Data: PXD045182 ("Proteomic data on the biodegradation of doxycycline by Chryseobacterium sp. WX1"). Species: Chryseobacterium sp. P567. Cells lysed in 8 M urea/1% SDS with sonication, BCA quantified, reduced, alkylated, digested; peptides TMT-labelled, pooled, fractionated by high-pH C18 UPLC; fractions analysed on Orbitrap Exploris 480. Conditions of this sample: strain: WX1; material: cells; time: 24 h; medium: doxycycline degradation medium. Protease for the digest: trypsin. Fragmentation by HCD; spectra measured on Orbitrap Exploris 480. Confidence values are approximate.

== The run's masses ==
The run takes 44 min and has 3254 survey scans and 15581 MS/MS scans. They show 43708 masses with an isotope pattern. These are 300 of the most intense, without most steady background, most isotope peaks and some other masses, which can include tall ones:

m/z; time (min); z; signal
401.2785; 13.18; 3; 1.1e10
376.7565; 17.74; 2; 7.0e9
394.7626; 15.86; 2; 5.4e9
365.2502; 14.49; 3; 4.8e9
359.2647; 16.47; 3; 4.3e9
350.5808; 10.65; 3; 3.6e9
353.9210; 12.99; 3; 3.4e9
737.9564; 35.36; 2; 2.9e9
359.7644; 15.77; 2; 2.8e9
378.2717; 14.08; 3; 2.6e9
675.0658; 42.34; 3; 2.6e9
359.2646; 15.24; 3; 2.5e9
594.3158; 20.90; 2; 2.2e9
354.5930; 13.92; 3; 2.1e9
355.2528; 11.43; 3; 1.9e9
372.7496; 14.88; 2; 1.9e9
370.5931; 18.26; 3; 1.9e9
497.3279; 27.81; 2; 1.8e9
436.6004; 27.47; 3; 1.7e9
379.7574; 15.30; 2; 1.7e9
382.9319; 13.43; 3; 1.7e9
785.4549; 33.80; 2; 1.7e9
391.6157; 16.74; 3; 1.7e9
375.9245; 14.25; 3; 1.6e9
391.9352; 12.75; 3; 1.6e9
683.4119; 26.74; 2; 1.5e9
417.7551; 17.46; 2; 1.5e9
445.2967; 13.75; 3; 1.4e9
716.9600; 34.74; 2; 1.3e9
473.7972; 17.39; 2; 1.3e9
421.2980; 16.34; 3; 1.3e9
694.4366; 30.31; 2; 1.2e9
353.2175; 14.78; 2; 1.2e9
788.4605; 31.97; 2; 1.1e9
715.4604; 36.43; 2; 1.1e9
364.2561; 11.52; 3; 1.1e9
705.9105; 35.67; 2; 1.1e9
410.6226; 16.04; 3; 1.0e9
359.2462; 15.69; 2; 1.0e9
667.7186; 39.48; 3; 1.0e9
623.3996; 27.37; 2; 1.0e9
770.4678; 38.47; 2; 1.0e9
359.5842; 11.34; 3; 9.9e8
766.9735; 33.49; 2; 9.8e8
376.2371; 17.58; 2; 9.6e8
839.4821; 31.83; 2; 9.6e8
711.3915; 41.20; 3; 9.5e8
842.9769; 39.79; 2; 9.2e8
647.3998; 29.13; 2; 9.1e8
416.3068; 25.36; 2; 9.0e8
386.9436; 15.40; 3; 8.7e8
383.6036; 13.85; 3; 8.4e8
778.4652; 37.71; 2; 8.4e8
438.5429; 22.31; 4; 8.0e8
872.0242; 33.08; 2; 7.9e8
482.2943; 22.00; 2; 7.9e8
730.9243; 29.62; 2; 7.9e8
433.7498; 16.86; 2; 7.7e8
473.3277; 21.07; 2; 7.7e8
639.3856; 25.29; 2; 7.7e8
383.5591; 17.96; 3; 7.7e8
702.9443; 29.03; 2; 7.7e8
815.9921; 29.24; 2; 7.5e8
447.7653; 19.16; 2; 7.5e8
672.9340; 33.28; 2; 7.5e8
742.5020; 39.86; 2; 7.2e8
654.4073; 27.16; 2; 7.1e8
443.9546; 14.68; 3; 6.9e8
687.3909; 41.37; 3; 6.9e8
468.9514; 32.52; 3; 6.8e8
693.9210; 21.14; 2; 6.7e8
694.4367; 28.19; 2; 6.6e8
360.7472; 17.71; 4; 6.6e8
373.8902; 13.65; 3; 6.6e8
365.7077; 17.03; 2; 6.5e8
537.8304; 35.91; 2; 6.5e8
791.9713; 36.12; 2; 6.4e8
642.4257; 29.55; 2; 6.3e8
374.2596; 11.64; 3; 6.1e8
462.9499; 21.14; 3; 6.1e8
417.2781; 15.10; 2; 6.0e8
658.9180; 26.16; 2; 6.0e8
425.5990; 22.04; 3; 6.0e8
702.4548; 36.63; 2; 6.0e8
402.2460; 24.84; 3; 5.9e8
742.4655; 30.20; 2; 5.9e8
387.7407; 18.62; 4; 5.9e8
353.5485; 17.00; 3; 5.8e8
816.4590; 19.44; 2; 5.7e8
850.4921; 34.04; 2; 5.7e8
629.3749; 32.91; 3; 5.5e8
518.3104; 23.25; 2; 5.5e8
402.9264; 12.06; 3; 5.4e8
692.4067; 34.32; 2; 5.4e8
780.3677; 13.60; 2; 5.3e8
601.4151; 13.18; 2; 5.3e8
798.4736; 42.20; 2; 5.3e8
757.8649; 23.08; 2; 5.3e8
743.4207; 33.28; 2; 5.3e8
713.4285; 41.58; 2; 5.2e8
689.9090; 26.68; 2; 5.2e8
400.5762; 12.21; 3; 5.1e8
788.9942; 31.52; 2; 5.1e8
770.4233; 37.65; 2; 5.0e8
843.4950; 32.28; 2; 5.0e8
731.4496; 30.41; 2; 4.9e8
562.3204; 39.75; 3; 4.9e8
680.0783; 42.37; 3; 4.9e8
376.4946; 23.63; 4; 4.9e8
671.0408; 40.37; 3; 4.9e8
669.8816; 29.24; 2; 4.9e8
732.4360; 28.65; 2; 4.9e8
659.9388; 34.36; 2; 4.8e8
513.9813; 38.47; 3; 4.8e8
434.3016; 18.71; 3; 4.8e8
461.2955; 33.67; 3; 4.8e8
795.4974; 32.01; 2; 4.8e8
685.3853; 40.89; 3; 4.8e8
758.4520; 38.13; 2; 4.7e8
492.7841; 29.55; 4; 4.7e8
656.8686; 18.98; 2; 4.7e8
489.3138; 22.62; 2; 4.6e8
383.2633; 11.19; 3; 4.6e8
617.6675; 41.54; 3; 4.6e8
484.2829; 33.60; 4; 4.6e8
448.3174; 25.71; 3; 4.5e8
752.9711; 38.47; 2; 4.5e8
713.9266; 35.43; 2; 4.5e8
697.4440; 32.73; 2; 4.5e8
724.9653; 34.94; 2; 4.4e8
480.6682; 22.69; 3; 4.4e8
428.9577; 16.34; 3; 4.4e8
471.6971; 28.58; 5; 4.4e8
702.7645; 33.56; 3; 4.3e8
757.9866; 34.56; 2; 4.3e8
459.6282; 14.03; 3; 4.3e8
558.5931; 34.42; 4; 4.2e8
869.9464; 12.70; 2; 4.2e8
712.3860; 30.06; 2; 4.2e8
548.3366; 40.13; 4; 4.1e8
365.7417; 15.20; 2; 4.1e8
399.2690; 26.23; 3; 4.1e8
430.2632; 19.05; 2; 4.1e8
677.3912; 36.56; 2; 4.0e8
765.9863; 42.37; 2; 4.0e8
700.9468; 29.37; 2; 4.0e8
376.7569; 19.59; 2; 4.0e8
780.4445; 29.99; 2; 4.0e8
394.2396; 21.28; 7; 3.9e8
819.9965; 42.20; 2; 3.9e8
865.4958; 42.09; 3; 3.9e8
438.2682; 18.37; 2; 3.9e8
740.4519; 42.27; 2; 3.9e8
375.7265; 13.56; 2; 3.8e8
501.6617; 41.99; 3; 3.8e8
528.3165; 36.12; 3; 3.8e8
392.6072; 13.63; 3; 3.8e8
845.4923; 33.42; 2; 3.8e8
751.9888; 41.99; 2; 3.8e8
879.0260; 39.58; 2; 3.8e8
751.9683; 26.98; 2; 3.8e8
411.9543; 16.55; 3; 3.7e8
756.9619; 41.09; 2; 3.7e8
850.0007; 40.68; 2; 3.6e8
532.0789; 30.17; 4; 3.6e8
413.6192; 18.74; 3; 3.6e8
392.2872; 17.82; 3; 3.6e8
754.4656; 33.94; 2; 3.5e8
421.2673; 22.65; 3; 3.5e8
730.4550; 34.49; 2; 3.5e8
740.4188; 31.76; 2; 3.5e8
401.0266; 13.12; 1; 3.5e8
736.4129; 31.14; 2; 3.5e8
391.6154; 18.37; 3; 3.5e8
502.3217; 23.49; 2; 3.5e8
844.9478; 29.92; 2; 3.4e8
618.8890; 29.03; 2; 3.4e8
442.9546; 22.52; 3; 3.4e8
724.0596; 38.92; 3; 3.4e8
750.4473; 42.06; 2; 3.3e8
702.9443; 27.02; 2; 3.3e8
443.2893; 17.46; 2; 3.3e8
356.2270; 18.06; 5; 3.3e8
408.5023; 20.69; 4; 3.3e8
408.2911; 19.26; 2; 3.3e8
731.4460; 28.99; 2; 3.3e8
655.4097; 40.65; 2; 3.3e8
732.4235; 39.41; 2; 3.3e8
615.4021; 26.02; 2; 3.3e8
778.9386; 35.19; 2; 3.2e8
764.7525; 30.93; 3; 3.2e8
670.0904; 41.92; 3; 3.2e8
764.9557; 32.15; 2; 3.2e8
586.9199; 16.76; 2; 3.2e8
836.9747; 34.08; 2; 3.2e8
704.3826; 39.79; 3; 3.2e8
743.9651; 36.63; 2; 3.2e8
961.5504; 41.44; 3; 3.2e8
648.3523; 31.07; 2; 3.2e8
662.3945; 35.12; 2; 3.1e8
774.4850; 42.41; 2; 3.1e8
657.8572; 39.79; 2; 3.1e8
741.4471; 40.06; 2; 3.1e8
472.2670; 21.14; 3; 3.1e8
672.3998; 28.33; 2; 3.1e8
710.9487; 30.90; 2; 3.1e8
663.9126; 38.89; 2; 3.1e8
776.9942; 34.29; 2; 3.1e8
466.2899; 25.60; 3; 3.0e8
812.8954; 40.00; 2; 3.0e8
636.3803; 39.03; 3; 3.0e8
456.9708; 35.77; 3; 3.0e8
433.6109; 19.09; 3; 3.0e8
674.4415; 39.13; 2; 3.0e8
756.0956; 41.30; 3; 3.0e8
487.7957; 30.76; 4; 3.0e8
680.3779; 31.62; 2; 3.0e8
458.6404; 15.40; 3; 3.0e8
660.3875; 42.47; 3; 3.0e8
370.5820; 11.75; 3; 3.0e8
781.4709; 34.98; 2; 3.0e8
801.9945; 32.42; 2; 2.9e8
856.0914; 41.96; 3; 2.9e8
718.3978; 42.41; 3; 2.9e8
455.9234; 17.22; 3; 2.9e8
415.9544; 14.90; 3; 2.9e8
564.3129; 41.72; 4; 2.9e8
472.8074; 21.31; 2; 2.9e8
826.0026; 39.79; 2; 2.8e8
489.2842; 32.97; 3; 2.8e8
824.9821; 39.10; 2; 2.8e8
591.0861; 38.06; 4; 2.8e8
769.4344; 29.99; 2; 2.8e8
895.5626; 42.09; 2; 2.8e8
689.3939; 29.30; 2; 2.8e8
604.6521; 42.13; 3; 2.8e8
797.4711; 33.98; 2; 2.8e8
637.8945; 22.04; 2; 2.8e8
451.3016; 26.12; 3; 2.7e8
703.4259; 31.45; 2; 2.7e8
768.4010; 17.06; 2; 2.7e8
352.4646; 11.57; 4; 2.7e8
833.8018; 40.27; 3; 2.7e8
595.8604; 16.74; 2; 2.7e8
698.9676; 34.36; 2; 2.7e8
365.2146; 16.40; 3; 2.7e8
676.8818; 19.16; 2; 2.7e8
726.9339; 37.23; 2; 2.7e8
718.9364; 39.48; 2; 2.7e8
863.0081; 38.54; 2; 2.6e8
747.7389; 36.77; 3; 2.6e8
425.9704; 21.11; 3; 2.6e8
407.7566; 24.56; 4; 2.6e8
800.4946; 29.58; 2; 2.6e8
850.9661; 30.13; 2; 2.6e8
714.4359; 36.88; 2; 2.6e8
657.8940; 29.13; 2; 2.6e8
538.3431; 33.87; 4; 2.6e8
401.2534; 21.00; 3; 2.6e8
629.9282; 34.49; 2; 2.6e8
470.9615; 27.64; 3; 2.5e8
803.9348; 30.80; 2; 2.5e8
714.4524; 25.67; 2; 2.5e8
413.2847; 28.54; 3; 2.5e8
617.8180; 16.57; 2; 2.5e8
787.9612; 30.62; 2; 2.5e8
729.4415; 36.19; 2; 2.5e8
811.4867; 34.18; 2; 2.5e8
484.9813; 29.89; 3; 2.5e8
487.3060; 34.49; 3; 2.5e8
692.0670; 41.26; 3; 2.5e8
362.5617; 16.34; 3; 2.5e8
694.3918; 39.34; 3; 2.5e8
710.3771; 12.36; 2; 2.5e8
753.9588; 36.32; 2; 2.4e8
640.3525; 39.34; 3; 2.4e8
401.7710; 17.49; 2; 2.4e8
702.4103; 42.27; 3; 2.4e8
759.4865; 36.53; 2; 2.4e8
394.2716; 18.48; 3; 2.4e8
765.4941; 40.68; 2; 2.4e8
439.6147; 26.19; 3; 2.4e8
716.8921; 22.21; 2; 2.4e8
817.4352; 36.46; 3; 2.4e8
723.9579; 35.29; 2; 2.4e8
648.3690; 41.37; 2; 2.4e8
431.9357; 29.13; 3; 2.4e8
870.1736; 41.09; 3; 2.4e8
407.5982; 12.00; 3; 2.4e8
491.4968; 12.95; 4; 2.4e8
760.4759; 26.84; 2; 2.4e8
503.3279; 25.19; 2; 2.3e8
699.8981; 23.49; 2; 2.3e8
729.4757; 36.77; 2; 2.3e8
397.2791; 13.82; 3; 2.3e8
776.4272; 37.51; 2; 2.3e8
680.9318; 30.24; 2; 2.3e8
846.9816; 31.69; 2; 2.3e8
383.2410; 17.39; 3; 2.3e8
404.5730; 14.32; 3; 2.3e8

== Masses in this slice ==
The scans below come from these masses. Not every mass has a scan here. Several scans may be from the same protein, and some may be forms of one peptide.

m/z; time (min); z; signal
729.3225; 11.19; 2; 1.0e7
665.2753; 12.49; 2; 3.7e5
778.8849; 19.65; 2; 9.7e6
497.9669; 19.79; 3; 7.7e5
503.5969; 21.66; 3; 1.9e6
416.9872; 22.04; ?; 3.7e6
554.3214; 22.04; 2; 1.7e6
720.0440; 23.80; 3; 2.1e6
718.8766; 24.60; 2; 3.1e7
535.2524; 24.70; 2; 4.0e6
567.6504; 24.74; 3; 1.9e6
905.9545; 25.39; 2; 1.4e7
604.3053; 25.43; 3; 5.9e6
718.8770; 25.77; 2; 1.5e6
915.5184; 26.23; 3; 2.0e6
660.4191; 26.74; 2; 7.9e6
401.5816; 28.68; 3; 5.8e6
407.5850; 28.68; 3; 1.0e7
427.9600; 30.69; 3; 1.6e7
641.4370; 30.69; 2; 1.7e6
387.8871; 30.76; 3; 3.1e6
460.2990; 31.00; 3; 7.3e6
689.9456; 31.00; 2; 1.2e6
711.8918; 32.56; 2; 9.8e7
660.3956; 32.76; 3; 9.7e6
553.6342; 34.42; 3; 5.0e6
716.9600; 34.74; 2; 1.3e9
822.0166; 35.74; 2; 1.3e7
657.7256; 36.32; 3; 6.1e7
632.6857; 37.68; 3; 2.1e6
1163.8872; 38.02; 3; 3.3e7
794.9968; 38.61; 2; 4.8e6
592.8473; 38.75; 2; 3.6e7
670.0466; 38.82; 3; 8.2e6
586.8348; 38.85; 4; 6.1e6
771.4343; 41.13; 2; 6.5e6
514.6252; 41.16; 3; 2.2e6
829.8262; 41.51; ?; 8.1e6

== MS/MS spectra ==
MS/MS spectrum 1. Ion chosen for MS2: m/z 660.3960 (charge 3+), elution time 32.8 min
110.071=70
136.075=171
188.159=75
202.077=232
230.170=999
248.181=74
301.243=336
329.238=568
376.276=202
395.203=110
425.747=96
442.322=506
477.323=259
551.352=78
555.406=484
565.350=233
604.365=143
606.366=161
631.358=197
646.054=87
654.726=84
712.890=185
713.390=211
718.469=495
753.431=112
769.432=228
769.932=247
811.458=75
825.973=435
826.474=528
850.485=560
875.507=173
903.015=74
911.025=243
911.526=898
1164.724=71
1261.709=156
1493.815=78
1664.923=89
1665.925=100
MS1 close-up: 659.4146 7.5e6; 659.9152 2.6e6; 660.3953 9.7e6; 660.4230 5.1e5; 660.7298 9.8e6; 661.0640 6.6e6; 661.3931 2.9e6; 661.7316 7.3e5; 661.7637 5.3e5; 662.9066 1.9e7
Candidates:
1. [TMT6plex]-VIIYPASRPFETK[TMT6plex] (prob. 99%)
Peaks accounted for:
230.170 → tag ion
329.238 → b1
850.485 → y5
826.474 → y12^2+ iso1
442.322 → b2
718.469 → b4
555.406 → b3
825.973 → y12^2+
301.243 → a1
477.323 → y2
769.932 → y11^2+ iso1
565.350 → b8^2+
769.432 → y11^2+
713.390 → y10^2+ iso1
376.276 → y1
631.358 → y9^2+
712.890 → y10^2+
136.075 → Imm-Y
606.366 → y3
1261.709 → y9
753.431 → y4
425.747 → y5^2+
654.726 → parent-NH3^3+

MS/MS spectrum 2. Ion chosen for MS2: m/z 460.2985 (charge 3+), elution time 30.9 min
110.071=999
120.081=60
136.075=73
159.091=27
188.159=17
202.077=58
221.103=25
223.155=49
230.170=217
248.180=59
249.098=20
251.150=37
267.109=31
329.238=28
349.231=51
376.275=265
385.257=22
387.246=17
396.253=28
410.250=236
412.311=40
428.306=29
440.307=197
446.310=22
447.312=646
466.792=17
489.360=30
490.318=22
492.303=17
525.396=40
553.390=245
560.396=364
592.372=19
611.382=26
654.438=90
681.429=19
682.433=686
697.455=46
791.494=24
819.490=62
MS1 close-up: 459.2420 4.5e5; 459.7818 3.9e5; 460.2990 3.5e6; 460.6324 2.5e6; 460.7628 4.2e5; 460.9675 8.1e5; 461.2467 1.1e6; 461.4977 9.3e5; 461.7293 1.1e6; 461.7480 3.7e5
Candidates:
1. [TMT6plex]-PLLEHLAK[TMT6plex] (prob. 99%)
Peaks accounted for:
110.071 → Imm-H
682.433 → b4
447.312 → y2
560.396 → y3
376.275 → y1
553.390 → b3
410.250 → b5^2+
230.170 → tag ion
440.307 → b2
654.438 → a4
819.490 → b5
349.231 → y4^2+
223.155 → int HL-CO
697.455 → y4
412.311 → a2
525.396 → a3
251.150 → int HL
267.109 → int EH
791.494 → a5
249.098 → int EH-H2O
466.792 → b6^2+

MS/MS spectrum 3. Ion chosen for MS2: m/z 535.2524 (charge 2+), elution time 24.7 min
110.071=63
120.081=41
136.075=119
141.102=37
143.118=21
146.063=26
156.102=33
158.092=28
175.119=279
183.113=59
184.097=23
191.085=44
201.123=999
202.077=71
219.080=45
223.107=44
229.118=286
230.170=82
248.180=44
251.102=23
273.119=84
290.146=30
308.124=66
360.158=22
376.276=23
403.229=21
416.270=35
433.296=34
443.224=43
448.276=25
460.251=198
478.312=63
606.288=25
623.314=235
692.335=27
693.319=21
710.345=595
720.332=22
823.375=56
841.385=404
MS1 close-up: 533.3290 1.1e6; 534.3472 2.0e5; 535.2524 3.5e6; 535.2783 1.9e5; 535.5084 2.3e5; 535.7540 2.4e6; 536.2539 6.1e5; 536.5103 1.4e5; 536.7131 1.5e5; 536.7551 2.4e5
Candidates:
1. DLMSYGIDR (prob. 50%)
2. DIMSYGIDR (prob. 50%)
Peaks accounted for (best match):
201.123 → a2
710.345 → y6
841.385 → y7
229.118 → b2
175.119 → y1
623.314 → y5
460.251 → y4
136.075 → Imm-Y
273.119 → y2-NH3
308.124 → int SYG
823.375 → y7-H2O
219.080 → int MS
223.107 → int SY-CO
191.085 → int MS-CO
443.224 → y4-NH3
290.146 → y2
158.092 → y1-NH3
692.335 → y6-H2O
606.288 → y5-NH3
251.102 → int SY
360.158 → b3
403.229 → y3
693.319 → y6-NH3

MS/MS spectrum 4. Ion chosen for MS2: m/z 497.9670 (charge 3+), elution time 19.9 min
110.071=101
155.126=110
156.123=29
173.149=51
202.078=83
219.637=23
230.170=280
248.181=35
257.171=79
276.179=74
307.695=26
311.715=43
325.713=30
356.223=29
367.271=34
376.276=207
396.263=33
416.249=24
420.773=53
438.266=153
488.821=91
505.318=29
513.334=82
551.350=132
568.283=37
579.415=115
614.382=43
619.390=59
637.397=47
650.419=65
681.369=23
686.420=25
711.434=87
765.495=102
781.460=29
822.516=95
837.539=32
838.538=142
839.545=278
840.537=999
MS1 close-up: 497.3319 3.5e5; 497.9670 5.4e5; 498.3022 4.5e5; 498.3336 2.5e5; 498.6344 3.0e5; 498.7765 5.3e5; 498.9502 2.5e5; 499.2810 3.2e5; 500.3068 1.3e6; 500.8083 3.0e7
Candidates:
1. [TMT6plex]-AHLVMPTHK[TMT6plex] (prob. 99%)
Peaks accounted for:
230.170 → tag ion
376.276 → y1
438.266 → b2
551.350 → b3
110.071 → Imm-H
711.434 → y4
513.334 → y2
257.171 → y2^2+
276.179 → b3^2+
650.419 → b4
614.382 → y3
325.713 → b4^2+
781.460 → b5
356.223 → y4^2+
307.695 → y3^2+
219.637 → b2^2+

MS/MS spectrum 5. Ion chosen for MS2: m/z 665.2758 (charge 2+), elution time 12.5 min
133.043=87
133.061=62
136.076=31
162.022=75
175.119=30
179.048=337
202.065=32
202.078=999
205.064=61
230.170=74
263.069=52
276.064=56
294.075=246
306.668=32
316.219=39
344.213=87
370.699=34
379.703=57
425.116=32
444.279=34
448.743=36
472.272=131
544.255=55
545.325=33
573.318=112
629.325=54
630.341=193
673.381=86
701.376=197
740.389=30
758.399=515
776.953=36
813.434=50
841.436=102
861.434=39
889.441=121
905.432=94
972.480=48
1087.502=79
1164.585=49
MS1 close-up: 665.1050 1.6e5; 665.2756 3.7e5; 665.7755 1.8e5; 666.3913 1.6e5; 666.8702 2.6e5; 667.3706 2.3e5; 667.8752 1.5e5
Candidates:
1. [TMT6plex]-NQTGAGM[Oxidation]MDC[Carbamidomethyl] (prob. 70%)
2. [TMT6plex]-NQTGAGMM[Oxidation]DC[Carbamidomethyl] (prob. 25%)
Peaks accounted for (best match):
758.399 → b6
179.048 → y1
294.075 → y2
701.376 → b5
630.341 → b4
472.272 → b2
573.318 → b3
841.436 → b7-CH4SO
905.432 → b7
344.213 → b1
133.043 → Imm-C(cam)
673.381 → a5
1087.502 → b9-CH4SO
230.170 → tag ion
205.064 → int GM[Oxidation]
276.064 → y2-H2O
972.480 → b8-CH4SO
316.219 → a1
444.279 → a2
545.325 → a3
425.116 → y3
740.389 → b6-H2O

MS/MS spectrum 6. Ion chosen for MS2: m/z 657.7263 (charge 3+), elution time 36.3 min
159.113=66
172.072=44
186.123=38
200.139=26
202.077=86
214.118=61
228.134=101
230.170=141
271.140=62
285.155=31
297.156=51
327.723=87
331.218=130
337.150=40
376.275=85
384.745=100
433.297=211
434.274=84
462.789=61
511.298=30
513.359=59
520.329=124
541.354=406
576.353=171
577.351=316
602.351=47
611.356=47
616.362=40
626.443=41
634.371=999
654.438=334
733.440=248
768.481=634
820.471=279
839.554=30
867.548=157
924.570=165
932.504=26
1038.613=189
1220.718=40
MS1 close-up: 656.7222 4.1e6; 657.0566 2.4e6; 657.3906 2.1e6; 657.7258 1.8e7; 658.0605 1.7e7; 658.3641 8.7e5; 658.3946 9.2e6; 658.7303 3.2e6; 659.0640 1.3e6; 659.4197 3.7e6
Candidates:
1. [TMT6plex]-TPIINVGNLSVGGSGK[TMT6plex] (prob. 99%)
Peaks accounted for:
634.371 → y5
768.481 → b5
541.354 → b3
654.438 → b4
577.351 → y4
820.471 → y7
733.440 → y6
433.297 → y2
1038.613 → b8
924.570 → b7
867.548 → b6
230.170 → tag ion
331.218 → b1
520.329 → y3
228.134 → int IN
376.275 → y1
271.140 → int NVG
214.118 → int NV
513.359 → a3
602.351 → y11^2+
172.072 → int GN
626.443 → a4
1220.718 → b10-H2O
616.362 → y5-H2O
186.123 → int NV-CO
285.155 → int GNL
839.554 → a6
200.139 → int IN-CO

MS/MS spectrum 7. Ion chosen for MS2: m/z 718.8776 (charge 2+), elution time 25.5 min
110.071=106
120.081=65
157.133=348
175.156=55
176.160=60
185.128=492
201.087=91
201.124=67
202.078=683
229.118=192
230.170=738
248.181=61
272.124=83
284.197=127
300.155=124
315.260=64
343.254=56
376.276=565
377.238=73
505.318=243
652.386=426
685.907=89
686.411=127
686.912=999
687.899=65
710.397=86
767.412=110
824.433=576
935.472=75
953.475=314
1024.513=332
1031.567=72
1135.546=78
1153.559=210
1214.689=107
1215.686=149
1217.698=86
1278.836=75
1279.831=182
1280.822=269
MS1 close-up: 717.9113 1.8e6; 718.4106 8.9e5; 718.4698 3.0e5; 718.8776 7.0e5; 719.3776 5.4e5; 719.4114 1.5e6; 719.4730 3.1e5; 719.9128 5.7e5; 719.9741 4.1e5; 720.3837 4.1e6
Candidates:
1. ALVEAEGDFEK[TMT6plex] (prob. 99%)
Peaks accounted for:
230.170 → tag ion
824.433 → y5
376.276 → y1
185.128 → b2
652.386 → y3
157.133 → a2
1024.513 → y7
953.475 → y6
505.318 → y2
1153.559 → y8
229.118 → int VE
284.197 → b3
300.155 → int VEA
767.412 → y4
201.087 → int EA
1135.546 → y8-H2O
935.472 → y6-H2O
201.124 → int VE-CO
120.081 → Imm-F

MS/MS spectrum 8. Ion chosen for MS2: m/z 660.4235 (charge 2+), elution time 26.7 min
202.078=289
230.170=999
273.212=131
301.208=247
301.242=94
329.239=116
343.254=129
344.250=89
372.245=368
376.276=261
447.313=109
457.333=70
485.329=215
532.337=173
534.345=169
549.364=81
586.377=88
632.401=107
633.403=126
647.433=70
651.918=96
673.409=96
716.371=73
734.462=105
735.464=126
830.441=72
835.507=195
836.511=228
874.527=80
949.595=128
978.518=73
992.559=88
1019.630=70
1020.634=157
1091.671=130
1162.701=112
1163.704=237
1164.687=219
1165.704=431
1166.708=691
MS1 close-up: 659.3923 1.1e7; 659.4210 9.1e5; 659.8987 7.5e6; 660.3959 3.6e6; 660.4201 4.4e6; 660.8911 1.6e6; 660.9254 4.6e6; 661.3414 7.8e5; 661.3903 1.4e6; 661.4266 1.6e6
Candidates:
1. [TMT6plex]-AAITSLSAK[TMT6plex] (prob. 90%)
Peaks accounted for:
230.170 → tag ion
372.245 → b2
376.276 → y1
301.208 → b1
485.329 → b3
835.507 → y6
534.345 → y3
273.212 → a1
447.313 → y2
734.462 → y5
673.409 → b5
344.250 → a2
586.377 → b4
647.433 → y4
1019.630 → y8
457.333 → a3

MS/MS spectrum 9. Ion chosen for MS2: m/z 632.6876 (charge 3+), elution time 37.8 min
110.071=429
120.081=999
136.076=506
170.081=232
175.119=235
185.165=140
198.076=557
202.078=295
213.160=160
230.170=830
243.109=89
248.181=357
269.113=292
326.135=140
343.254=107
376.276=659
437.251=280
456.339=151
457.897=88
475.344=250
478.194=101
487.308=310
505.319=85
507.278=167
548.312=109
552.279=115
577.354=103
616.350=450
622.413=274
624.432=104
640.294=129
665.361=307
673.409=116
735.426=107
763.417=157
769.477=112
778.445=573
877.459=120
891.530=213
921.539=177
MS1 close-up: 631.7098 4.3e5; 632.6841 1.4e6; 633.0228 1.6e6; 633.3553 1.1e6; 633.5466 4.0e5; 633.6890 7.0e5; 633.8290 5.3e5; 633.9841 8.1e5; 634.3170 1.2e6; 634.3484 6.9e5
Candidates:
1. K[TMT6plex]EEFNQIILDYVR (prob. 99%)
Peaks accounted for:
120.081 → Imm-F
230.170 → tag ion
778.445 → y6
136.076 → Imm-Y
616.350 → b3
487.308 → b2
665.361 → y5
437.251 → y3
175.119 → y1
891.530 → y7
763.417 → b4
877.459 → b5
552.279 → y4
735.426 → a4
243.109 → int NQ

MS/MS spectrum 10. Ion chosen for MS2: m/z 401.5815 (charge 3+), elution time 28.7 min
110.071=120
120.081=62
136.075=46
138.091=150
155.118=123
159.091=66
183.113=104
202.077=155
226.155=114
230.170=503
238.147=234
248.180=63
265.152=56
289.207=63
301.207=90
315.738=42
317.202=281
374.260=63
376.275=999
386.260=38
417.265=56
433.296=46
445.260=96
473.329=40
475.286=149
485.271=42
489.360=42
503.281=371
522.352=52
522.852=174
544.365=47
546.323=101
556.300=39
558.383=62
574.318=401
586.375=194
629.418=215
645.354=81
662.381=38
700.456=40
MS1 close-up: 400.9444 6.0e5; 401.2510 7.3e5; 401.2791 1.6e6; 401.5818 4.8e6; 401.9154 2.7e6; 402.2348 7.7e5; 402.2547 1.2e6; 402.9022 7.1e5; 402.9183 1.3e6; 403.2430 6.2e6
Candidates:
1. [TMT6plex]-SWAAS[Dehydrated]IK[TMT6plex] (prob. 90%)
Peaks accounted for:
376.275 → y1
230.170 → tag ion
574.318 → b3
503.281 → b2
317.202 → b1
629.418 → y4
475.286 → a2
155.118 → int S[Dehydrated]I-CO
183.113 → int S[Dehydrated]I
546.323 → a3
645.354 → b4
159.091 → Imm-W
289.207 → a1
558.383 → y3
489.360 → y2
485.271 → b2-H2O
700.456 → y5

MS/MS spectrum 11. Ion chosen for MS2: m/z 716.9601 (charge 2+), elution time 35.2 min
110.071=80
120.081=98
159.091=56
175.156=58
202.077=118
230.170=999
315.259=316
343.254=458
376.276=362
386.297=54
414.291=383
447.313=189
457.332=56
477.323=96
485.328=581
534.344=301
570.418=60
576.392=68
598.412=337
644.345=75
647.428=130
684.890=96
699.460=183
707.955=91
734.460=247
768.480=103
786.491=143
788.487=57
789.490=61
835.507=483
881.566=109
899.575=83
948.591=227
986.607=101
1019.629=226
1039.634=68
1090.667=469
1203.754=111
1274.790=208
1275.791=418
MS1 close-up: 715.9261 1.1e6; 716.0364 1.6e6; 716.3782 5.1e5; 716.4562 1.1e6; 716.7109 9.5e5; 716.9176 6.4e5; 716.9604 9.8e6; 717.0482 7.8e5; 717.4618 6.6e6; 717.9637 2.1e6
Against scan 8, this peptide measures about 113.07 Da heavier. Recurring here: that scan's y1, y2, y3, y4, y5, y6 and y8. Shifted by that mass: scan 8's b1 to 414.291 (b2 here), b2 to 485.328 (b3 here), b3 to 598.412 (b4 here), b4 to 699.460 (b5 here), b5 to 786.491 (b6 here).
Candidates:
1. [TMT6plex]-IAAITSLSAK[TMT6plex] (prob. 99%)
Peaks accounted for:
230.170 → tag ion
485.328 → b3
835.507 → y6
1090.667 → y9
343.254 → b1
414.291 → b2
376.276 → y1
598.412 → b4
315.259 → a1
534.344 → y3
734.460 → y5
948.591 → y7
1019.629 → y8
447.313 → y2
699.460 → b5
786.491 → b6
647.428 → y4
881.566 → b7-H2O
768.480 → b6-H2O
986.607 → b8
707.955 → parent-H2O^2+
899.575 → b7
1039.634 → b9-H2O
570.418 → a4
457.332 → a3
386.297 → a2

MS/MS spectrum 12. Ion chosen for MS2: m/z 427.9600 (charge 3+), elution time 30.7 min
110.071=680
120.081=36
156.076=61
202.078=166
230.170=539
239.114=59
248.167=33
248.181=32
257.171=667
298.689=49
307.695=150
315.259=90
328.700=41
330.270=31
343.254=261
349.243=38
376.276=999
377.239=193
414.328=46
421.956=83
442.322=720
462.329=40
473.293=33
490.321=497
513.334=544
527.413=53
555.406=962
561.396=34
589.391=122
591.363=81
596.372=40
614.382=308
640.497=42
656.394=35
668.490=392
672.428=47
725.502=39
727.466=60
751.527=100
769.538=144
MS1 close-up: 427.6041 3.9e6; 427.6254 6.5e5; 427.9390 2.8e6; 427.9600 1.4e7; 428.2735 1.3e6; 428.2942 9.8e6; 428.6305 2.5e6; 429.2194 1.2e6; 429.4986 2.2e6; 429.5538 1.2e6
Candidates:
1. [TMT6plex]-IVLLTHK[TMT6plex] (prob. 99%)
Peaks accounted for:
376.276 → y1
555.406 → b3
442.322 → b2
110.071 → Imm-H
257.171 → y2^2+
513.334 → y2
230.170 → tag ion
668.490 → b4
614.382 → y3
343.254 → b1
307.695 → y3^2+
769.538 → b5
751.527 → b5-H2O
315.259 → a1
421.956 → parent-H2O^3+
727.466 → y4
239.114 → int TH
527.413 → a3
298.689 → y3-H2O^2+
414.328 → a2
640.497 → a4
596.372 → y3-H2O

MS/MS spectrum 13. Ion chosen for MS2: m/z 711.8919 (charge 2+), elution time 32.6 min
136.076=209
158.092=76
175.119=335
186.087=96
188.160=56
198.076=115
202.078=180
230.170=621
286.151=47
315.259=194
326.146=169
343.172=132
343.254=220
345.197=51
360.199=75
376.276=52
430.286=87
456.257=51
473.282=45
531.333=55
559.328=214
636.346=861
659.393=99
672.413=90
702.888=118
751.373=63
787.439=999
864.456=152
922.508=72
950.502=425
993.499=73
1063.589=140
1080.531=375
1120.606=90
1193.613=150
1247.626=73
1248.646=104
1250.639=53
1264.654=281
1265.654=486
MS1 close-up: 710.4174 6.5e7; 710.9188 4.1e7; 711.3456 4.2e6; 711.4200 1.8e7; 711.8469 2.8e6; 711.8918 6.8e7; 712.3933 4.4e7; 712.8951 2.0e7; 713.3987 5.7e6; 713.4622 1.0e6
Candidates:
1. [TMT6plex]-LSELDYIGQR (prob. 99%)
Peaks accounted for:
787.439 → b5
636.346 → y5
230.170 → tag ion
950.502 → b6
1080.531 → y9
175.119 → y1
343.254 → b1
559.328 → b3
136.076 → Imm-Y
315.259 → a1
864.456 → y7
1063.589 → b7
343.172 → y3-NH3
702.888 → parent-H2O^2+
186.087 → int GQ
1120.606 → b8
672.413 → b4
430.286 → b2
158.092 → y1-NH3
360.199 → y3
993.499 → y8
922.508 → a6
751.373 → y6
531.333 → a3
456.257 → y4-NH3
286.151 → y2-NH3
473.282 → y4

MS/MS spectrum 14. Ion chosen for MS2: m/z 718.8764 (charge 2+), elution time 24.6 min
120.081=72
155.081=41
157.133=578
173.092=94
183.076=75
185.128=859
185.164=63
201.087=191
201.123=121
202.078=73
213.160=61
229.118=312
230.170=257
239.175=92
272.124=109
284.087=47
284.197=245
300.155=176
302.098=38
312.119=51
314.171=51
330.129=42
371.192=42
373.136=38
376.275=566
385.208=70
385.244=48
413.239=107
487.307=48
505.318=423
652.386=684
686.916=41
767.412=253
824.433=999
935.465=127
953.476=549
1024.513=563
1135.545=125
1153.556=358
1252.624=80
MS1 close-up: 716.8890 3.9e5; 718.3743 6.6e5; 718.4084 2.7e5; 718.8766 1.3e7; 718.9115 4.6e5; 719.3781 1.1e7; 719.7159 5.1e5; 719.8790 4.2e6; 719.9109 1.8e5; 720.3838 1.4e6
Same precursor as scan 7. Recurring here: that scan's y1, y2, y3, y4, y5, y6, y7 and y8.
Candidates:
1. ALVEAEGDFEK[TMT6plex] (prob. 99%)
Peaks accounted for:
824.433 → y5
185.128 → b2
652.386 → y3
157.133 → a2
376.275 → y1
1024.513 → y7
953.476 → y6
505.318 → y2
1153.556 → y8
229.118 → int VE
230.170 → tag ion
767.412 → y4
284.197 → b3
201.087 → int EA
300.155 → int VEA
935.465 → y6-H2O
1135.545 → y8-H2O
201.123 → int VE-CO
413.239 → b4
173.092 → int EA-CO
1252.624 → y9
183.076 → int EA-H2O
120.081 → Imm-F
185.164 → int LV-CO
213.160 → int LV
312.119 → int EAE-H2O
487.307 → y2-H2O
385.244 → a4
284.087 → int EGD-H2O
330.129 → int EAE
373.136 → int AEGD
302.098 → int EGD

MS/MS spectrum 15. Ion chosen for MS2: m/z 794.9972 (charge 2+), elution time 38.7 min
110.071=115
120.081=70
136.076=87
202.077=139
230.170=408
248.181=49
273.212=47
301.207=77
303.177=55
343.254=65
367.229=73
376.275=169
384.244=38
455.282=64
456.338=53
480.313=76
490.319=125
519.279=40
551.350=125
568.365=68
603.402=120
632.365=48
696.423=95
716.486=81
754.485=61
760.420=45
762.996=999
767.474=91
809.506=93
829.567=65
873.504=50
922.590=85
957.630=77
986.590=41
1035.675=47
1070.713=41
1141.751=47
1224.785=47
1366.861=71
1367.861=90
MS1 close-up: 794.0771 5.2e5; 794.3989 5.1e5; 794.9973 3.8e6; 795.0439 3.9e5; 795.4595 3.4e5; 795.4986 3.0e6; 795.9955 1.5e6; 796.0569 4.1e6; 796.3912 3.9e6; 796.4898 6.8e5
Candidates:
1. [TMT6plex]-AM[Oxidation]AIQLIINK[TMT6plex] (prob. 99%)
Peaks accounted for:
762.996 → parent-CH4SO^2+
230.170 → tag ion
376.275 → y1
490.319 → y2
603.402 → y3
696.423 → b5-CH4SO
809.506 → b6-CH4SO
922.590 → b7-CH4SO
716.486 → y4
957.630 → y6
301.207 → b1
568.365 → b4-CH4SO
829.567 → y5
455.282 → b3-CH4SO
873.504 → b6
632.365 → b4
273.212 → a1
1035.675 → b8-CH4SO
1141.751 → y8
1224.785 → y9-CH4SO
760.420 → b5
1070.713 → y7
986.590 → b7
519.279 → b3
384.244 → b2-CH4SO

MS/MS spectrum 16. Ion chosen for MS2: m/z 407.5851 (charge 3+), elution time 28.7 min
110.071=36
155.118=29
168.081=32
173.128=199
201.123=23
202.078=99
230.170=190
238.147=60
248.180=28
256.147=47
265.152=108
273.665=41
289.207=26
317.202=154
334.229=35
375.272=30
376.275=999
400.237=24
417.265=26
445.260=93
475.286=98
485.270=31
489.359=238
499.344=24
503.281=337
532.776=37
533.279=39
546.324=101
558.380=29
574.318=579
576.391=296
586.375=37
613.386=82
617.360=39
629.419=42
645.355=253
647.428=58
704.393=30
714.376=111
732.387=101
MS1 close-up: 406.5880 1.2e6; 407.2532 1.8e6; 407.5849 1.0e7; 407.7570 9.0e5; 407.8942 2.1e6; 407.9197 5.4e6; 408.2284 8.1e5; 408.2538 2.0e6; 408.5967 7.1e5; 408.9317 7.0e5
Relative to scan 10, this peptide measures about 18.01 Da heavier. Recurring here: that scan's b1, b2, b3, b4, y1 and y2. Shifted by that mass: scan 10's y3 to 576.391, y4 to 647.428.
Candidates:
1. [TMT6plex]-SWAASIK[TMT6plex] (prob. 95%)
Peaks accounted for:
376.275 → y1
574.318 → b3
503.281 → b2
576.391 → y3
645.355 → b4
489.359 → y2
173.128 → int SI-CO
230.170 → tag ion
317.202 → b1
714.376 → b5-H2O
732.387 → b5
546.324 → a3
475.286 → a2
647.428 → y4
629.419 → y4-H2O
617.360 → a4
485.270 → b2-H2O
704.393 → a5
558.380 → y3-H2O
289.207 → a1
201.123 → int SI

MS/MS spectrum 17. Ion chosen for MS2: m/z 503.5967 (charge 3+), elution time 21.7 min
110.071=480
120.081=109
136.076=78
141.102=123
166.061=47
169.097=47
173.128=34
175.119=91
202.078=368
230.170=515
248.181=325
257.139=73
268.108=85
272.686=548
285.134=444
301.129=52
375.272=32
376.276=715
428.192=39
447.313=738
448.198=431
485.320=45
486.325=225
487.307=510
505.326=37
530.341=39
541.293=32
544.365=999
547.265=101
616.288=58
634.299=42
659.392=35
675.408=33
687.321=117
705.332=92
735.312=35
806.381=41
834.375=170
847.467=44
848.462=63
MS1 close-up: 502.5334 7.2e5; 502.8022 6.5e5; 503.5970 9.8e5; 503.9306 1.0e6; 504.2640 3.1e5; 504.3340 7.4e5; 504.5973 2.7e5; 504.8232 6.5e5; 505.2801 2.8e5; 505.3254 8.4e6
Candidates:
1. FHYVSAEMPAK[TMT6plex] (prob. 99%)
Peaks accounted for:
544.365 → y3
447.313 → y2
376.276 → y1
272.686 → y3^2+
230.170 → tag ion
110.071 → Imm-H
285.134 → b2
448.198 → b3
834.375 → b7
141.102 → int PA-CO
687.321 → b6-H2O
120.081 → Imm-F
547.265 → b4
705.332 → b6
136.076 → Imm-Y
257.139 → a2
616.288 → b5-H2O
301.129 → int HY
169.097 → int PA
634.299 → b5
806.381 → a7
675.408 → y4

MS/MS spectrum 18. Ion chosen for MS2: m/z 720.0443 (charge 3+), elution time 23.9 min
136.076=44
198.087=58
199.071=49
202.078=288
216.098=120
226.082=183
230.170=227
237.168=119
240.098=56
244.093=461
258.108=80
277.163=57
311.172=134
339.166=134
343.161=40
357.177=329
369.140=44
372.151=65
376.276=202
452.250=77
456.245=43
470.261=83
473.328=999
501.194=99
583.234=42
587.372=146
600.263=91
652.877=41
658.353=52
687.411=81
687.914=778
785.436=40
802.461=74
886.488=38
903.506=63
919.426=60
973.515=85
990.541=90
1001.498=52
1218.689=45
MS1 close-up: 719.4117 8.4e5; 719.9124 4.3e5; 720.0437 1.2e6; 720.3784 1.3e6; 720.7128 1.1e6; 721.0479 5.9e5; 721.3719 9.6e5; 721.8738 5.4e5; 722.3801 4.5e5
Candidates:
1. ENIIVNEQEVSTNTNPK[TMT6plex] (prob. 99%)
Peaks accounted for:
473.328 → y2
244.093 → b2
357.177 → b3
230.170 → tag ion
376.276 → y1
226.082 → b2-H2O
587.372 → y3
339.166 → b3-H2O
216.098 → a2
237.168 → y2^2+
501.194 → int NEQE
990.541 → y7
973.515 → y7-NH3
470.261 → b4
258.108 → int EQ
802.461 → y5
372.151 → int NEQ
903.506 → y6
240.098 → int EQ-H2O
456.245 → int IVNE
343.161 → int VNE
785.436 → y5-NH3
886.488 → y6-NH3

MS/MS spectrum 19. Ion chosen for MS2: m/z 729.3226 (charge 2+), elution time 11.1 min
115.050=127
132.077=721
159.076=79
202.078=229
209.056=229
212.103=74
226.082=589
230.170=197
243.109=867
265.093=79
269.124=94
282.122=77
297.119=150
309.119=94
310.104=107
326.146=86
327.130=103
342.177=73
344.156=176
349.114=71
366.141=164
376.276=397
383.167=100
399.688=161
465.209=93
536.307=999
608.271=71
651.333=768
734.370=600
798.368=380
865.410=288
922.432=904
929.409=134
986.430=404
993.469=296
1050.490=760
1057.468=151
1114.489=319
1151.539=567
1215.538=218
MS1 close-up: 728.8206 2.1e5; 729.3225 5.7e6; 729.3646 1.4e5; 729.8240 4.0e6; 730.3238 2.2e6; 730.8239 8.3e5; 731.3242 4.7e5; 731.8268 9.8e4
Candidates:
1. NQTGAGMM[Oxidation]DC[Carbamidomethyl]K[TMT6plex] (prob. 99%)
Peaks accounted for:
536.307 → y2
922.432 → y6-CH4SO
243.109 → b2
651.333 → y3
1050.490 → y8-CH4SO
734.370 → y4-CH4SO
226.082 → b2-NH3
1151.539 → y9-CH4SO
986.430 → y6
376.276 → y1
798.368 → y4
1114.489 → y8
993.469 → y7-CH4SO
865.410 → y5-CH4SO
1215.538 → y9
230.170 → tag ion
344.156 → b3
1057.468 → y7
929.409 → y5
327.130 → b3-NH3
383.167 → b4-H2O
465.209 → y5^2+
326.146 → b3-H2O
159.076 → int TG
608.271 → y9^2+

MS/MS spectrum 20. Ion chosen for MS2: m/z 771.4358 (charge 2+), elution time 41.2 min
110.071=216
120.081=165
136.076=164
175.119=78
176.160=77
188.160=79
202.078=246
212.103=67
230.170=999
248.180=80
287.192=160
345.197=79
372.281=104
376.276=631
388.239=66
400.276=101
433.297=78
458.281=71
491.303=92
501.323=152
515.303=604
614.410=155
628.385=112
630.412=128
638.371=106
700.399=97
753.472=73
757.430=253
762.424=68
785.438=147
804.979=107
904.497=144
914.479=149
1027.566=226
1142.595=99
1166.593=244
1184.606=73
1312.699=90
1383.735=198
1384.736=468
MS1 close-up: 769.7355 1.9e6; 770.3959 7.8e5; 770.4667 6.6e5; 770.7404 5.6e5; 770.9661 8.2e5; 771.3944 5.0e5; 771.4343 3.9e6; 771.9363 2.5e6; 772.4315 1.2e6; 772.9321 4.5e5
Candidates:
1. [TMT6plex]-GIDIEFFDK[TMT6plex] (prob. 99%)
Peaks accounted for:
230.170 → tag ion
376.276 → y1
515.303 → b3
757.430 → b5
1166.593 → b8
1027.566 → y6
120.081 → Imm-F
287.192 → b1
914.479 → y5
785.438 → y4
904.497 → b6
628.385 → b4
638.371 → y3
372.281 → a2
400.276 → b2
1142.595 → y7
491.303 → y2
762.424 → parent-H2O^2+

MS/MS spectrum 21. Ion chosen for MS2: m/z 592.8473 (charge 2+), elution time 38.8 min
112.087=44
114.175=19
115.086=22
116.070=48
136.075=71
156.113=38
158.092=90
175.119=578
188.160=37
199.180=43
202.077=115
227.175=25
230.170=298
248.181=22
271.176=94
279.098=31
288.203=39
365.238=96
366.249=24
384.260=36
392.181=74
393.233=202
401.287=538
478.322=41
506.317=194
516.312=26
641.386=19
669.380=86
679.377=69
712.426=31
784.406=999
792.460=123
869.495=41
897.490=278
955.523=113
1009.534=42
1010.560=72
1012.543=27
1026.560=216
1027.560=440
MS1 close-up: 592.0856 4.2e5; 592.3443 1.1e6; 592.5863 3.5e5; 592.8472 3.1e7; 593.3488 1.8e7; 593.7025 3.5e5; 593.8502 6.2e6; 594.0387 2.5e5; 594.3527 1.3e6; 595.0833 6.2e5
Candidates:
1. [TMT6plex]-YIYDLLR (prob. 99%)
Peaks accounted for:
784.406 → b4
175.119 → y1
401.287 → y3
230.170 → tag ion
897.490 → b5
393.233 → b1
506.317 → b2
792.460 → y6
365.238 → a1
271.176 → y2-NH3
158.092 → y1-NH3
669.380 → b3
392.181 → int IYD
136.075 → Imm-Y
679.377 → y5
112.087 → Imm-R-NH3
199.180 → int LL-CO
478.322 → a2
869.495 → a5
288.203 → y2
384.260 → y3-NH3
279.098 → int YD
516.312 → y4
227.175 → int LL
641.386 → a3

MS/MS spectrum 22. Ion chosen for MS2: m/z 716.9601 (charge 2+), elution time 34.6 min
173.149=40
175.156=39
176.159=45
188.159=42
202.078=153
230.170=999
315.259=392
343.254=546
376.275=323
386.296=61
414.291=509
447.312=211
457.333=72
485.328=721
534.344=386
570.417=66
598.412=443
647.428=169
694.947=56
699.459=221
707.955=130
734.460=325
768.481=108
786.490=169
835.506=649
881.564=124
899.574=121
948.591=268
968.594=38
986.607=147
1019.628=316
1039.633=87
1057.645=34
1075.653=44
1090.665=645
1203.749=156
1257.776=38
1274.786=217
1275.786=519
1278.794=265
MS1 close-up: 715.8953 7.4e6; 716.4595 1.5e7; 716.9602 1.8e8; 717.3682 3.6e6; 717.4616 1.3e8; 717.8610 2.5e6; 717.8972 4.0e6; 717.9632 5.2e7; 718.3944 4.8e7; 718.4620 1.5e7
Same precursor as scan 11. The peaks in common include that scan's y2, y3, y4, y5, y6, y7, y8 and y9.
Candidates:
1. [TMT6plex]-IAAITSLSAK[TMT6plex] (prob. 99%)
Peaks accounted for:
230.170 → tag ion
485.328 → b3
835.506 → y6
1090.665 → y9
343.254 → b1
414.291 → b2
598.412 → b4
315.259 → a1
534.344 → y3
734.460 → y5
376.275 → y1
1019.628 → y8
948.591 → y7
699.459 → b5
447.312 → y2
786.490 → b6
647.428 → y4
986.607 → b8
707.955 → parent-H2O^2+
881.564 → b7-H2O
899.574 → b7
768.481 → b6-H2O
1039.633 → b9-H2O
457.333 → a3
570.417 → a4
386.296 → a2
968.594 → b8-H2O
1057.645 → b9

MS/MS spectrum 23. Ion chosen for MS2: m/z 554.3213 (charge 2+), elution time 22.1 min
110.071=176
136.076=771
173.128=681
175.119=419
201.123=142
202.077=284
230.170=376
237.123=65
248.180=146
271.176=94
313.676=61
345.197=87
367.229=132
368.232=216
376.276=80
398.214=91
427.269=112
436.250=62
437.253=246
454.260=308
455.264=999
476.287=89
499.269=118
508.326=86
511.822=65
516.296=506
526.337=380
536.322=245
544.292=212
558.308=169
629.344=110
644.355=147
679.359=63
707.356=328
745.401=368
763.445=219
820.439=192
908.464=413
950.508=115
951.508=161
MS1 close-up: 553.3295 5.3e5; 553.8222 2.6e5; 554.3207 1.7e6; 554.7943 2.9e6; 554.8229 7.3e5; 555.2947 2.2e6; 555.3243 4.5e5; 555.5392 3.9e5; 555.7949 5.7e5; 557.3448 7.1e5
Candidates:
1. [TMT6plex]-N[Deamidated]AQYIIR (prob. 98%)
Peaks accounted for:
136.076 → Imm-Y
516.296 → a3
175.119 → y1
230.170 → tag ion
707.356 → b4
763.445 → y6
544.292 → b3
820.439 → b5
271.176 → y2-NH3
345.197 → b1
679.359 → a4

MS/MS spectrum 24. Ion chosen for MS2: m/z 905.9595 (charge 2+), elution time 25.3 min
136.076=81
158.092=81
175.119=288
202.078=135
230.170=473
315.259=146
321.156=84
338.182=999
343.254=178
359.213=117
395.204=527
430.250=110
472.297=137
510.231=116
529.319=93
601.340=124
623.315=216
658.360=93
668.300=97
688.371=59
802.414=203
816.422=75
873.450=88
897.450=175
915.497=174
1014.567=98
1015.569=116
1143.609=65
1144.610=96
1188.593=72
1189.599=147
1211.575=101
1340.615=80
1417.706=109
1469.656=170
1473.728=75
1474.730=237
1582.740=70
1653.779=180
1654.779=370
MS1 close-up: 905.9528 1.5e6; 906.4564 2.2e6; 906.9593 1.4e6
Candidates:
1. [TMT6plex]-IEESNIVETNDYR (prob. 90%)
Peaks accounted for:
338.182 → y2
230.170 → tag ion
175.119 → y1
802.414 → b5
343.254 → b1
897.450 → parent-NH3^2+
915.497 → b6
315.259 → a1
472.297 → b2
601.340 → b3
1015.569 → b7 iso1
1014.567 → b7
668.300 → y5
321.156 → y2-NH3
158.092 → y1-NH3
136.076 → Imm-Y
1473.728 → b11
1143.609 → b8
688.371 → b4

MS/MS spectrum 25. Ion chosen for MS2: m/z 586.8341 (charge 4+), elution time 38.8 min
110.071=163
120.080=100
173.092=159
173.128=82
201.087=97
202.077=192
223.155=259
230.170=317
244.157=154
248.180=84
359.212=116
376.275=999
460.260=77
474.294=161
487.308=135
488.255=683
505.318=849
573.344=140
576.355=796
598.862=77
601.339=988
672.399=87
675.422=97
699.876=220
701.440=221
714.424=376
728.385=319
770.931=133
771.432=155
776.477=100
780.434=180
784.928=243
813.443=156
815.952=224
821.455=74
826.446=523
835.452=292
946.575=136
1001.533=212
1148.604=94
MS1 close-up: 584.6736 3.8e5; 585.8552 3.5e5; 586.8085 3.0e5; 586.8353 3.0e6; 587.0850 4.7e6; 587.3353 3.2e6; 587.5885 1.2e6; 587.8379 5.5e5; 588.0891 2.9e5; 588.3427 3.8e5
Candidates:
1. [TMT6plex]-EELLATDFHGITVAEK[TMT6plex]L (prob. 95%)
Peaks accounted for:
601.339 → b3
488.255 → b2
714.424 → b4
728.385 → b11^2+
230.170 → tag ion
815.952 → y13^2+
1001.533 → b7
780.434 → y12^2+
110.071 → Imm-H
771.432 → y12-H2O^2+
573.344 → a3
359.212 → b1
120.080 → Imm-F
1148.604 → b8
672.399 → y10^2+
598.862 → y9^2+
460.260 → a2

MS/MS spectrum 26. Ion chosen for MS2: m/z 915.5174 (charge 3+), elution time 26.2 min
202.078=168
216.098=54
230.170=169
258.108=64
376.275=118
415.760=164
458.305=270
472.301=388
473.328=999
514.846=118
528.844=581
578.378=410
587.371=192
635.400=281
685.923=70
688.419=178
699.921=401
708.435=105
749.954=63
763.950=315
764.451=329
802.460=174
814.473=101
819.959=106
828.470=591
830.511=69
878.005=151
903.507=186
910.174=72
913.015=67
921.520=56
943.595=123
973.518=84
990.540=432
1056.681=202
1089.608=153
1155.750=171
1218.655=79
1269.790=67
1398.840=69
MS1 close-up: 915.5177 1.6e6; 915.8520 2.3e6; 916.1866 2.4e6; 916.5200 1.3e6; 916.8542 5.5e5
Relative to scan 18, this peptide measures about 586.42 Da heavier. Shared peaks include that scan's y1, y2, y3, y5, y6 and y7. Shifted by that mass: that scan's b2 to 830.511 (b3 here), b3 to 943.595 (b4 here), b4 to 1056.681 (b5 here).
Candidates:
1. [TMT6plex]-K[TMT6plex]ENIIVNEQEVSTNTNPK[TMT6plex] (prob. 99%)
Peaks accounted for:
473.328 → y2
828.470 → b10^2+
528.844 → b5^2+
990.540 → y7
578.378 → b6^2+
699.921 → b8^2+
472.301 → b4^2+
764.451 → b9^2+ iso1
763.950 → b9^2+
635.400 → b7^2+
1056.681 → b5
587.371 → y3
903.507 → y6
688.419 → y4
802.460 → y5
1155.750 → b6
230.170 → tag ion
415.760 → b3^2+
1089.608 → y8
878.005 → b11^2+
943.595 → b4
376.275 → y1
819.959 → b10-NH3^2+
973.518 → y7-NH3
1218.655 → y9
1398.840 → b8
830.511 → b3
1269.790 → b7
913.015 → b12-NH3^2+
258.108 → int EQ
921.520 → b12^2+
216.098 → int TN

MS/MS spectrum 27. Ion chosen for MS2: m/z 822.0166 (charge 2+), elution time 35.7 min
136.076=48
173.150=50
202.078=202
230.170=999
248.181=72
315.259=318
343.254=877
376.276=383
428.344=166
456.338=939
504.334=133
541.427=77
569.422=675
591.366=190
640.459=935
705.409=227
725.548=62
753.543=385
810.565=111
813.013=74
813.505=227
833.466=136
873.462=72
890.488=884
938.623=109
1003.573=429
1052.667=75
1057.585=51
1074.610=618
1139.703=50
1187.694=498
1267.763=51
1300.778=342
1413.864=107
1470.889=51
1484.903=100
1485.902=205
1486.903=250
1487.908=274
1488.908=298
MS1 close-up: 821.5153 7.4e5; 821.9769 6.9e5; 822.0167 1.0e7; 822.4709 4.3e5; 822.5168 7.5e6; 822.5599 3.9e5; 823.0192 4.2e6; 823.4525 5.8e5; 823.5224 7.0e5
Candidates:
1. [TMT6plex]-LIIAIGQNSQK[TMT6plex] (prob. 99%)
Peaks accounted for:
230.170 → tag ion
456.338 → b2
640.459 → b4
890.488 → y6
343.254 → b1
569.422 → b3
1074.610 → y8
1187.694 → y9
1003.573 → y7
753.543 → b5
376.276 → y1
1300.778 → y10
315.259 → a1
813.505 → parent-NH3^2+
705.409 → y4
591.366 → y3
428.344 → a2
833.466 → y5
504.334 → y2
810.565 → b6
938.623 → b7
541.427 → a3
1052.667 → b8
813.013 → parent-H2O^2+
873.462 → y6-NH3
725.548 → a5
1057.585 → y8-NH3
1267.763 → b10
1139.703 → b9

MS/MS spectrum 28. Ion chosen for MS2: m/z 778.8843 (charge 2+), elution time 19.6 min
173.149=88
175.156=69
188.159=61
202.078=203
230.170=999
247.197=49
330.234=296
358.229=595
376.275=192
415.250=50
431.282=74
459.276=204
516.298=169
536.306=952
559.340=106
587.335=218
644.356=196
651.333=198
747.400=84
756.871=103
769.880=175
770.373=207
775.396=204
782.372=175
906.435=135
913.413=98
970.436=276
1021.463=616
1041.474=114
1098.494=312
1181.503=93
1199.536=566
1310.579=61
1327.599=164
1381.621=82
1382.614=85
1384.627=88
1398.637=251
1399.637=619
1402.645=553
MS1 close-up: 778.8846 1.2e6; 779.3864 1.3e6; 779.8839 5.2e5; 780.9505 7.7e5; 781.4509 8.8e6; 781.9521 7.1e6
Compared with scan 19, this peptide measures about 99.12 Da heavier. The peaks in common include scan 19's y1, y2 and y3.
Candidates:
1. [TMT6plex]-QTGAGMMDC[Carbamidomethyl]K[TMT6plex] (prob. 99%)
Peaks accounted for:
230.170 → tag ion
536.306 → y2
1021.463 → b8
358.229 → b1
1199.536 → y9
1098.494 → y8
330.234 → a1
970.436 → y6
587.335 → b4
770.373 → parent-NH3^2+
459.276 → b2
775.396 → b6
651.333 → y3
644.356 → b5
376.275 → y1
782.372 → y4
769.880 → parent-H2O^2+
516.298 → b3
906.435 → b7
1041.474 → y7
559.340 → a4
913.413 → y5
1181.503 → b9
747.400 → a6
431.282 → a2

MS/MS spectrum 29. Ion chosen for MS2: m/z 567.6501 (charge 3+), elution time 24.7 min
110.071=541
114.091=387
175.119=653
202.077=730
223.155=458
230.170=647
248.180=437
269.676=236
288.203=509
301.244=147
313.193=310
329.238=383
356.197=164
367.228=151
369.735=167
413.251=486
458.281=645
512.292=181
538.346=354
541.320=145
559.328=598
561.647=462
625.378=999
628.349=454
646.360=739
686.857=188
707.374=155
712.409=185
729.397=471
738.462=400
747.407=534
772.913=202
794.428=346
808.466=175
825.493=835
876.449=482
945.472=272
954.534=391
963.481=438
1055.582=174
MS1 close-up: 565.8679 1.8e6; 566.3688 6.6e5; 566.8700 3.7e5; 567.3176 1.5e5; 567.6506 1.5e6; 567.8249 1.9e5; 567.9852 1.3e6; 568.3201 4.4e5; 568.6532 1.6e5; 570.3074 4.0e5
Candidates:
1. [TMT6plex]-VETSTESLSHLRI (prob. 99%)
Peaks accounted for:
625.378 → y5
825.493 → y7
646.360 → b4
230.170 → tag ion
458.281 → b2
559.328 → b3
110.071 → Imm-H
747.407 → b5
288.203 → y2
413.251 → y7^2+
876.449 → b6
729.397 → b5-H2O
561.647 → parent-H2O^3+
628.349 → b4-H2O
963.481 → b7
738.462 → y6
954.534 → y8
114.091 → y1-H2O
329.238 → b1
538.346 → y4
313.193 → y5^2+
945.472 → b7-H2O
269.676 → y4^2+
686.857 → y12^2+
808.466 → y7-NH3
1055.582 → y9
369.735 → y6^2+
707.374 → b11^2+
301.244 → a1
541.320 → b3-H2O

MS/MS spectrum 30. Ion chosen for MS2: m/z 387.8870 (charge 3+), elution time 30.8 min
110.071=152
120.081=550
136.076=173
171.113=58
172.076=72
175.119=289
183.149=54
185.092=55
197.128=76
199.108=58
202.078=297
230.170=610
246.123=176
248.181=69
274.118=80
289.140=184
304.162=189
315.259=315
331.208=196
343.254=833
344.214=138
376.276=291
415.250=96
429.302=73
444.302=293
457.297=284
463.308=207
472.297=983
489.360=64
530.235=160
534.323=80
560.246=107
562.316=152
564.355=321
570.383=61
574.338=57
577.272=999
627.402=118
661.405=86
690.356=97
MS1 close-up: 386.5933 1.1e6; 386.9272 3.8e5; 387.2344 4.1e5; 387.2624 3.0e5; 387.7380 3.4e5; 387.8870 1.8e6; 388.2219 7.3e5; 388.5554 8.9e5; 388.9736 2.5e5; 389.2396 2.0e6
Candidates:
1. [TMT6plex]-IEIGS[Dehydrated]FER (prob. 85%)
2. something else (prob. 15%)
Peaks accounted for:
577.272 → y5
472.297 → b2
343.254 → b1
230.170 → tag ion
120.081 → Imm-F
315.259 → a1
444.302 → a2
175.119 → y1
304.162 → y2
289.140 → y5^2+
560.246 → y5-NH3
690.356 → y6
274.118 → int GS[Dehydrated]F
171.113 → int IG

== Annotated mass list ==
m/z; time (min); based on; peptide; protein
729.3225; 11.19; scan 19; NQTGAGMM[Oxidation]DC[Carbamidomethyl]K[TMT6plex]; tsf
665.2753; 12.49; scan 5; [TMT6plex]-NQTGAGM[Oxidation]MDC[Carbamidomethyl] (site uncertain); tsf
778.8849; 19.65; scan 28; [TMT6plex]-QTGAGMMDC[Carbamidomethyl]K[TMT6plex]; tsf
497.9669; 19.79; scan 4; [TMT6plex]-AHLVMPTHK[TMT6plex]; purA
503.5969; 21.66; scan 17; FHYVSAEMPAK[TMT6plex]; icmF
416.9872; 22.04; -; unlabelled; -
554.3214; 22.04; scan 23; [TMT6plex]-N[Deamidated]AQYIIR; coaD
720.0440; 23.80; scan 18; ENIIVNEQEVSTNTNPK[TMT6plex]; Type VI secretion system baseplate subunit TssK (A0A411DMX4)
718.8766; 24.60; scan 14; ALVEAEGDFEK[TMT6plex]; tsf
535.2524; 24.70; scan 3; DLMSYGIDR (I or L uncertain); icmF
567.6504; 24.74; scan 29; [TMT6plex]-VETSTESLSHLRI; icmF
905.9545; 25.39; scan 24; [TMT6plex]-IEESNIVETNDYR; ABC transporter ATPase (A0AAD0Z0R7)
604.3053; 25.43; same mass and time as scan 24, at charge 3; [TMT6plex]-IEESNIVETNDYR; ABC transporter ATPase (A0AAD0Z0R7)
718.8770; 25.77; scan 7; ALVEAEGDFEK[TMT6plex]; tsf
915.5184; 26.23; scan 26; [TMT6plex]-K[TMT6plex]ENIIVNEQEVSTNTNPK[TMT6plex]; Type VI secretion system baseplate subunit TssK (A0A411DMX4)
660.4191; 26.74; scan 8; [TMT6plex]-AAITSLSAK[TMT6plex]; a variant or close relative of tsf
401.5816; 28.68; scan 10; [TMT6plex]-SWAAS[Dehydrated]IK[TMT6plex]; ABC transporter ATPase (A0AAD0Z0R7)
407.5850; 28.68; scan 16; [TMT6plex]-SWAASIK[TMT6plex]; ABC transporter ATPase (A0AAD0Z0R7)
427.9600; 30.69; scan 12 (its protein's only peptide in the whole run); [TMT6plex]-IVLLTHK[TMT6plex]; SdiA-regulated (A0AAD0YYL1) (rests on one peptide)
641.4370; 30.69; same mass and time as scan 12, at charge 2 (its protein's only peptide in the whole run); [TMT6plex]-IVLLTHK[TMT6plex]; SdiA-regulated (A0AAD0YYL1) (rests on one peptide)
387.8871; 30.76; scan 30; [TMT6plex]-IEIGS[Dehydrated]FER; tsf
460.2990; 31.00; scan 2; [TMT6plex]-PLLEHLAK[TMT6plex]; lpxK
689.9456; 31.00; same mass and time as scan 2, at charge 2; [TMT6plex]-PLLEHLAK[TMT6plex]; lpxK
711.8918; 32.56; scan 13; [TMT6plex]-LSELDYIGQR; Type VI secretion system baseplate subunit TssK (A0A411DMX4)
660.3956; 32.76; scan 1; [TMT6plex]-VIIYPASRPFETK[TMT6plex]; ABC transporter ATPase (A0AAD0Z0R7)
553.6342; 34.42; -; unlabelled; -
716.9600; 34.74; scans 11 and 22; [TMT6plex]-IAAITSLSAK[TMT6plex]; a variant or close relative of tsf
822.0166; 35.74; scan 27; [TMT6plex]-LIIAIGQNSQK[TMT6plex]; coaD
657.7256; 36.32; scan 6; [TMT6plex]-TPIINVGNLSVGGSGK[TMT6plex]; lpxK
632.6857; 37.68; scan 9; K[TMT6plex]EEFNQIILDYVR; lpxK
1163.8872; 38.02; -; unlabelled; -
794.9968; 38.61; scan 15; [TMT6plex]-AM[Oxidation]AIQLIINK[TMT6plex]; icmF
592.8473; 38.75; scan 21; [TMT6plex]-YIYDLLR; icmF
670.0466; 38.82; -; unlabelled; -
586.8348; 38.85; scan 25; [TMT6plex]-EELLATDFHGITVAEK[TMT6plex]L; tsf
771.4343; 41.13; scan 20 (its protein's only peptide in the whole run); [TMT6plex]-GIDIEFFDK[TMT6plex]; lptC (rests on one peptide)
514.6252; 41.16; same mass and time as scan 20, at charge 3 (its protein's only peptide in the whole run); [TMT6plex]-GIDIEFFDK[TMT6plex]; lptC (rests on one peptide)
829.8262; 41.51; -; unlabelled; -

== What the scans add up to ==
- Scans 1, 10, 16 and 24: 3 peptides of ABC transporter ATPase (EG352_13745, A0AAD0Z0R7, Chryseobacterium indologenes). These scans cover residues 3-28 and 156-162 of its 162 residues.
- Scans 2, 6 and 9: 3 peptides of Tetraacyldisaccharide 4'-kinase (lpxK, A0A0N0IX02, Chryseobacterium indologenes). These scans cover residues 36-51, 251-258 and 327-339 of its 341 residues.
- Scans 3, 15, 17, 21 and 29: 5 peptides of Fused isobutyryl-CoA mutase (icmF, A0A411DI16, Chryseobacterium indologenes). These scans cover residues 81-87, 111-119, 517-529, 589-599 and 940-949 of its 1115 residues.
- Scans 5, 7, 8, 11, 14, 19, 22, 25, 28 and 30: 8 peptides of Elongation factor Ts (tsf, A0A411DHV7, Chryseobacterium indologenes) or of its close relatives.
- Scans 13, 18 and 26: 3 peptides of Type VI secretion system baseplate subunit TssK (EU348_11190, A0A411DMX4, Chryseobacterium indologenes). These scans cover residues 345-372 of its 379 residues.
- Scans 23 and 27: 2 peptides of Phosphopantetheine adenylyltransferase (coaD, A0A1Z3W805, Chryseobacterium indologenes). These scans cover residues 31-41 and 81-87 of its 154 residues.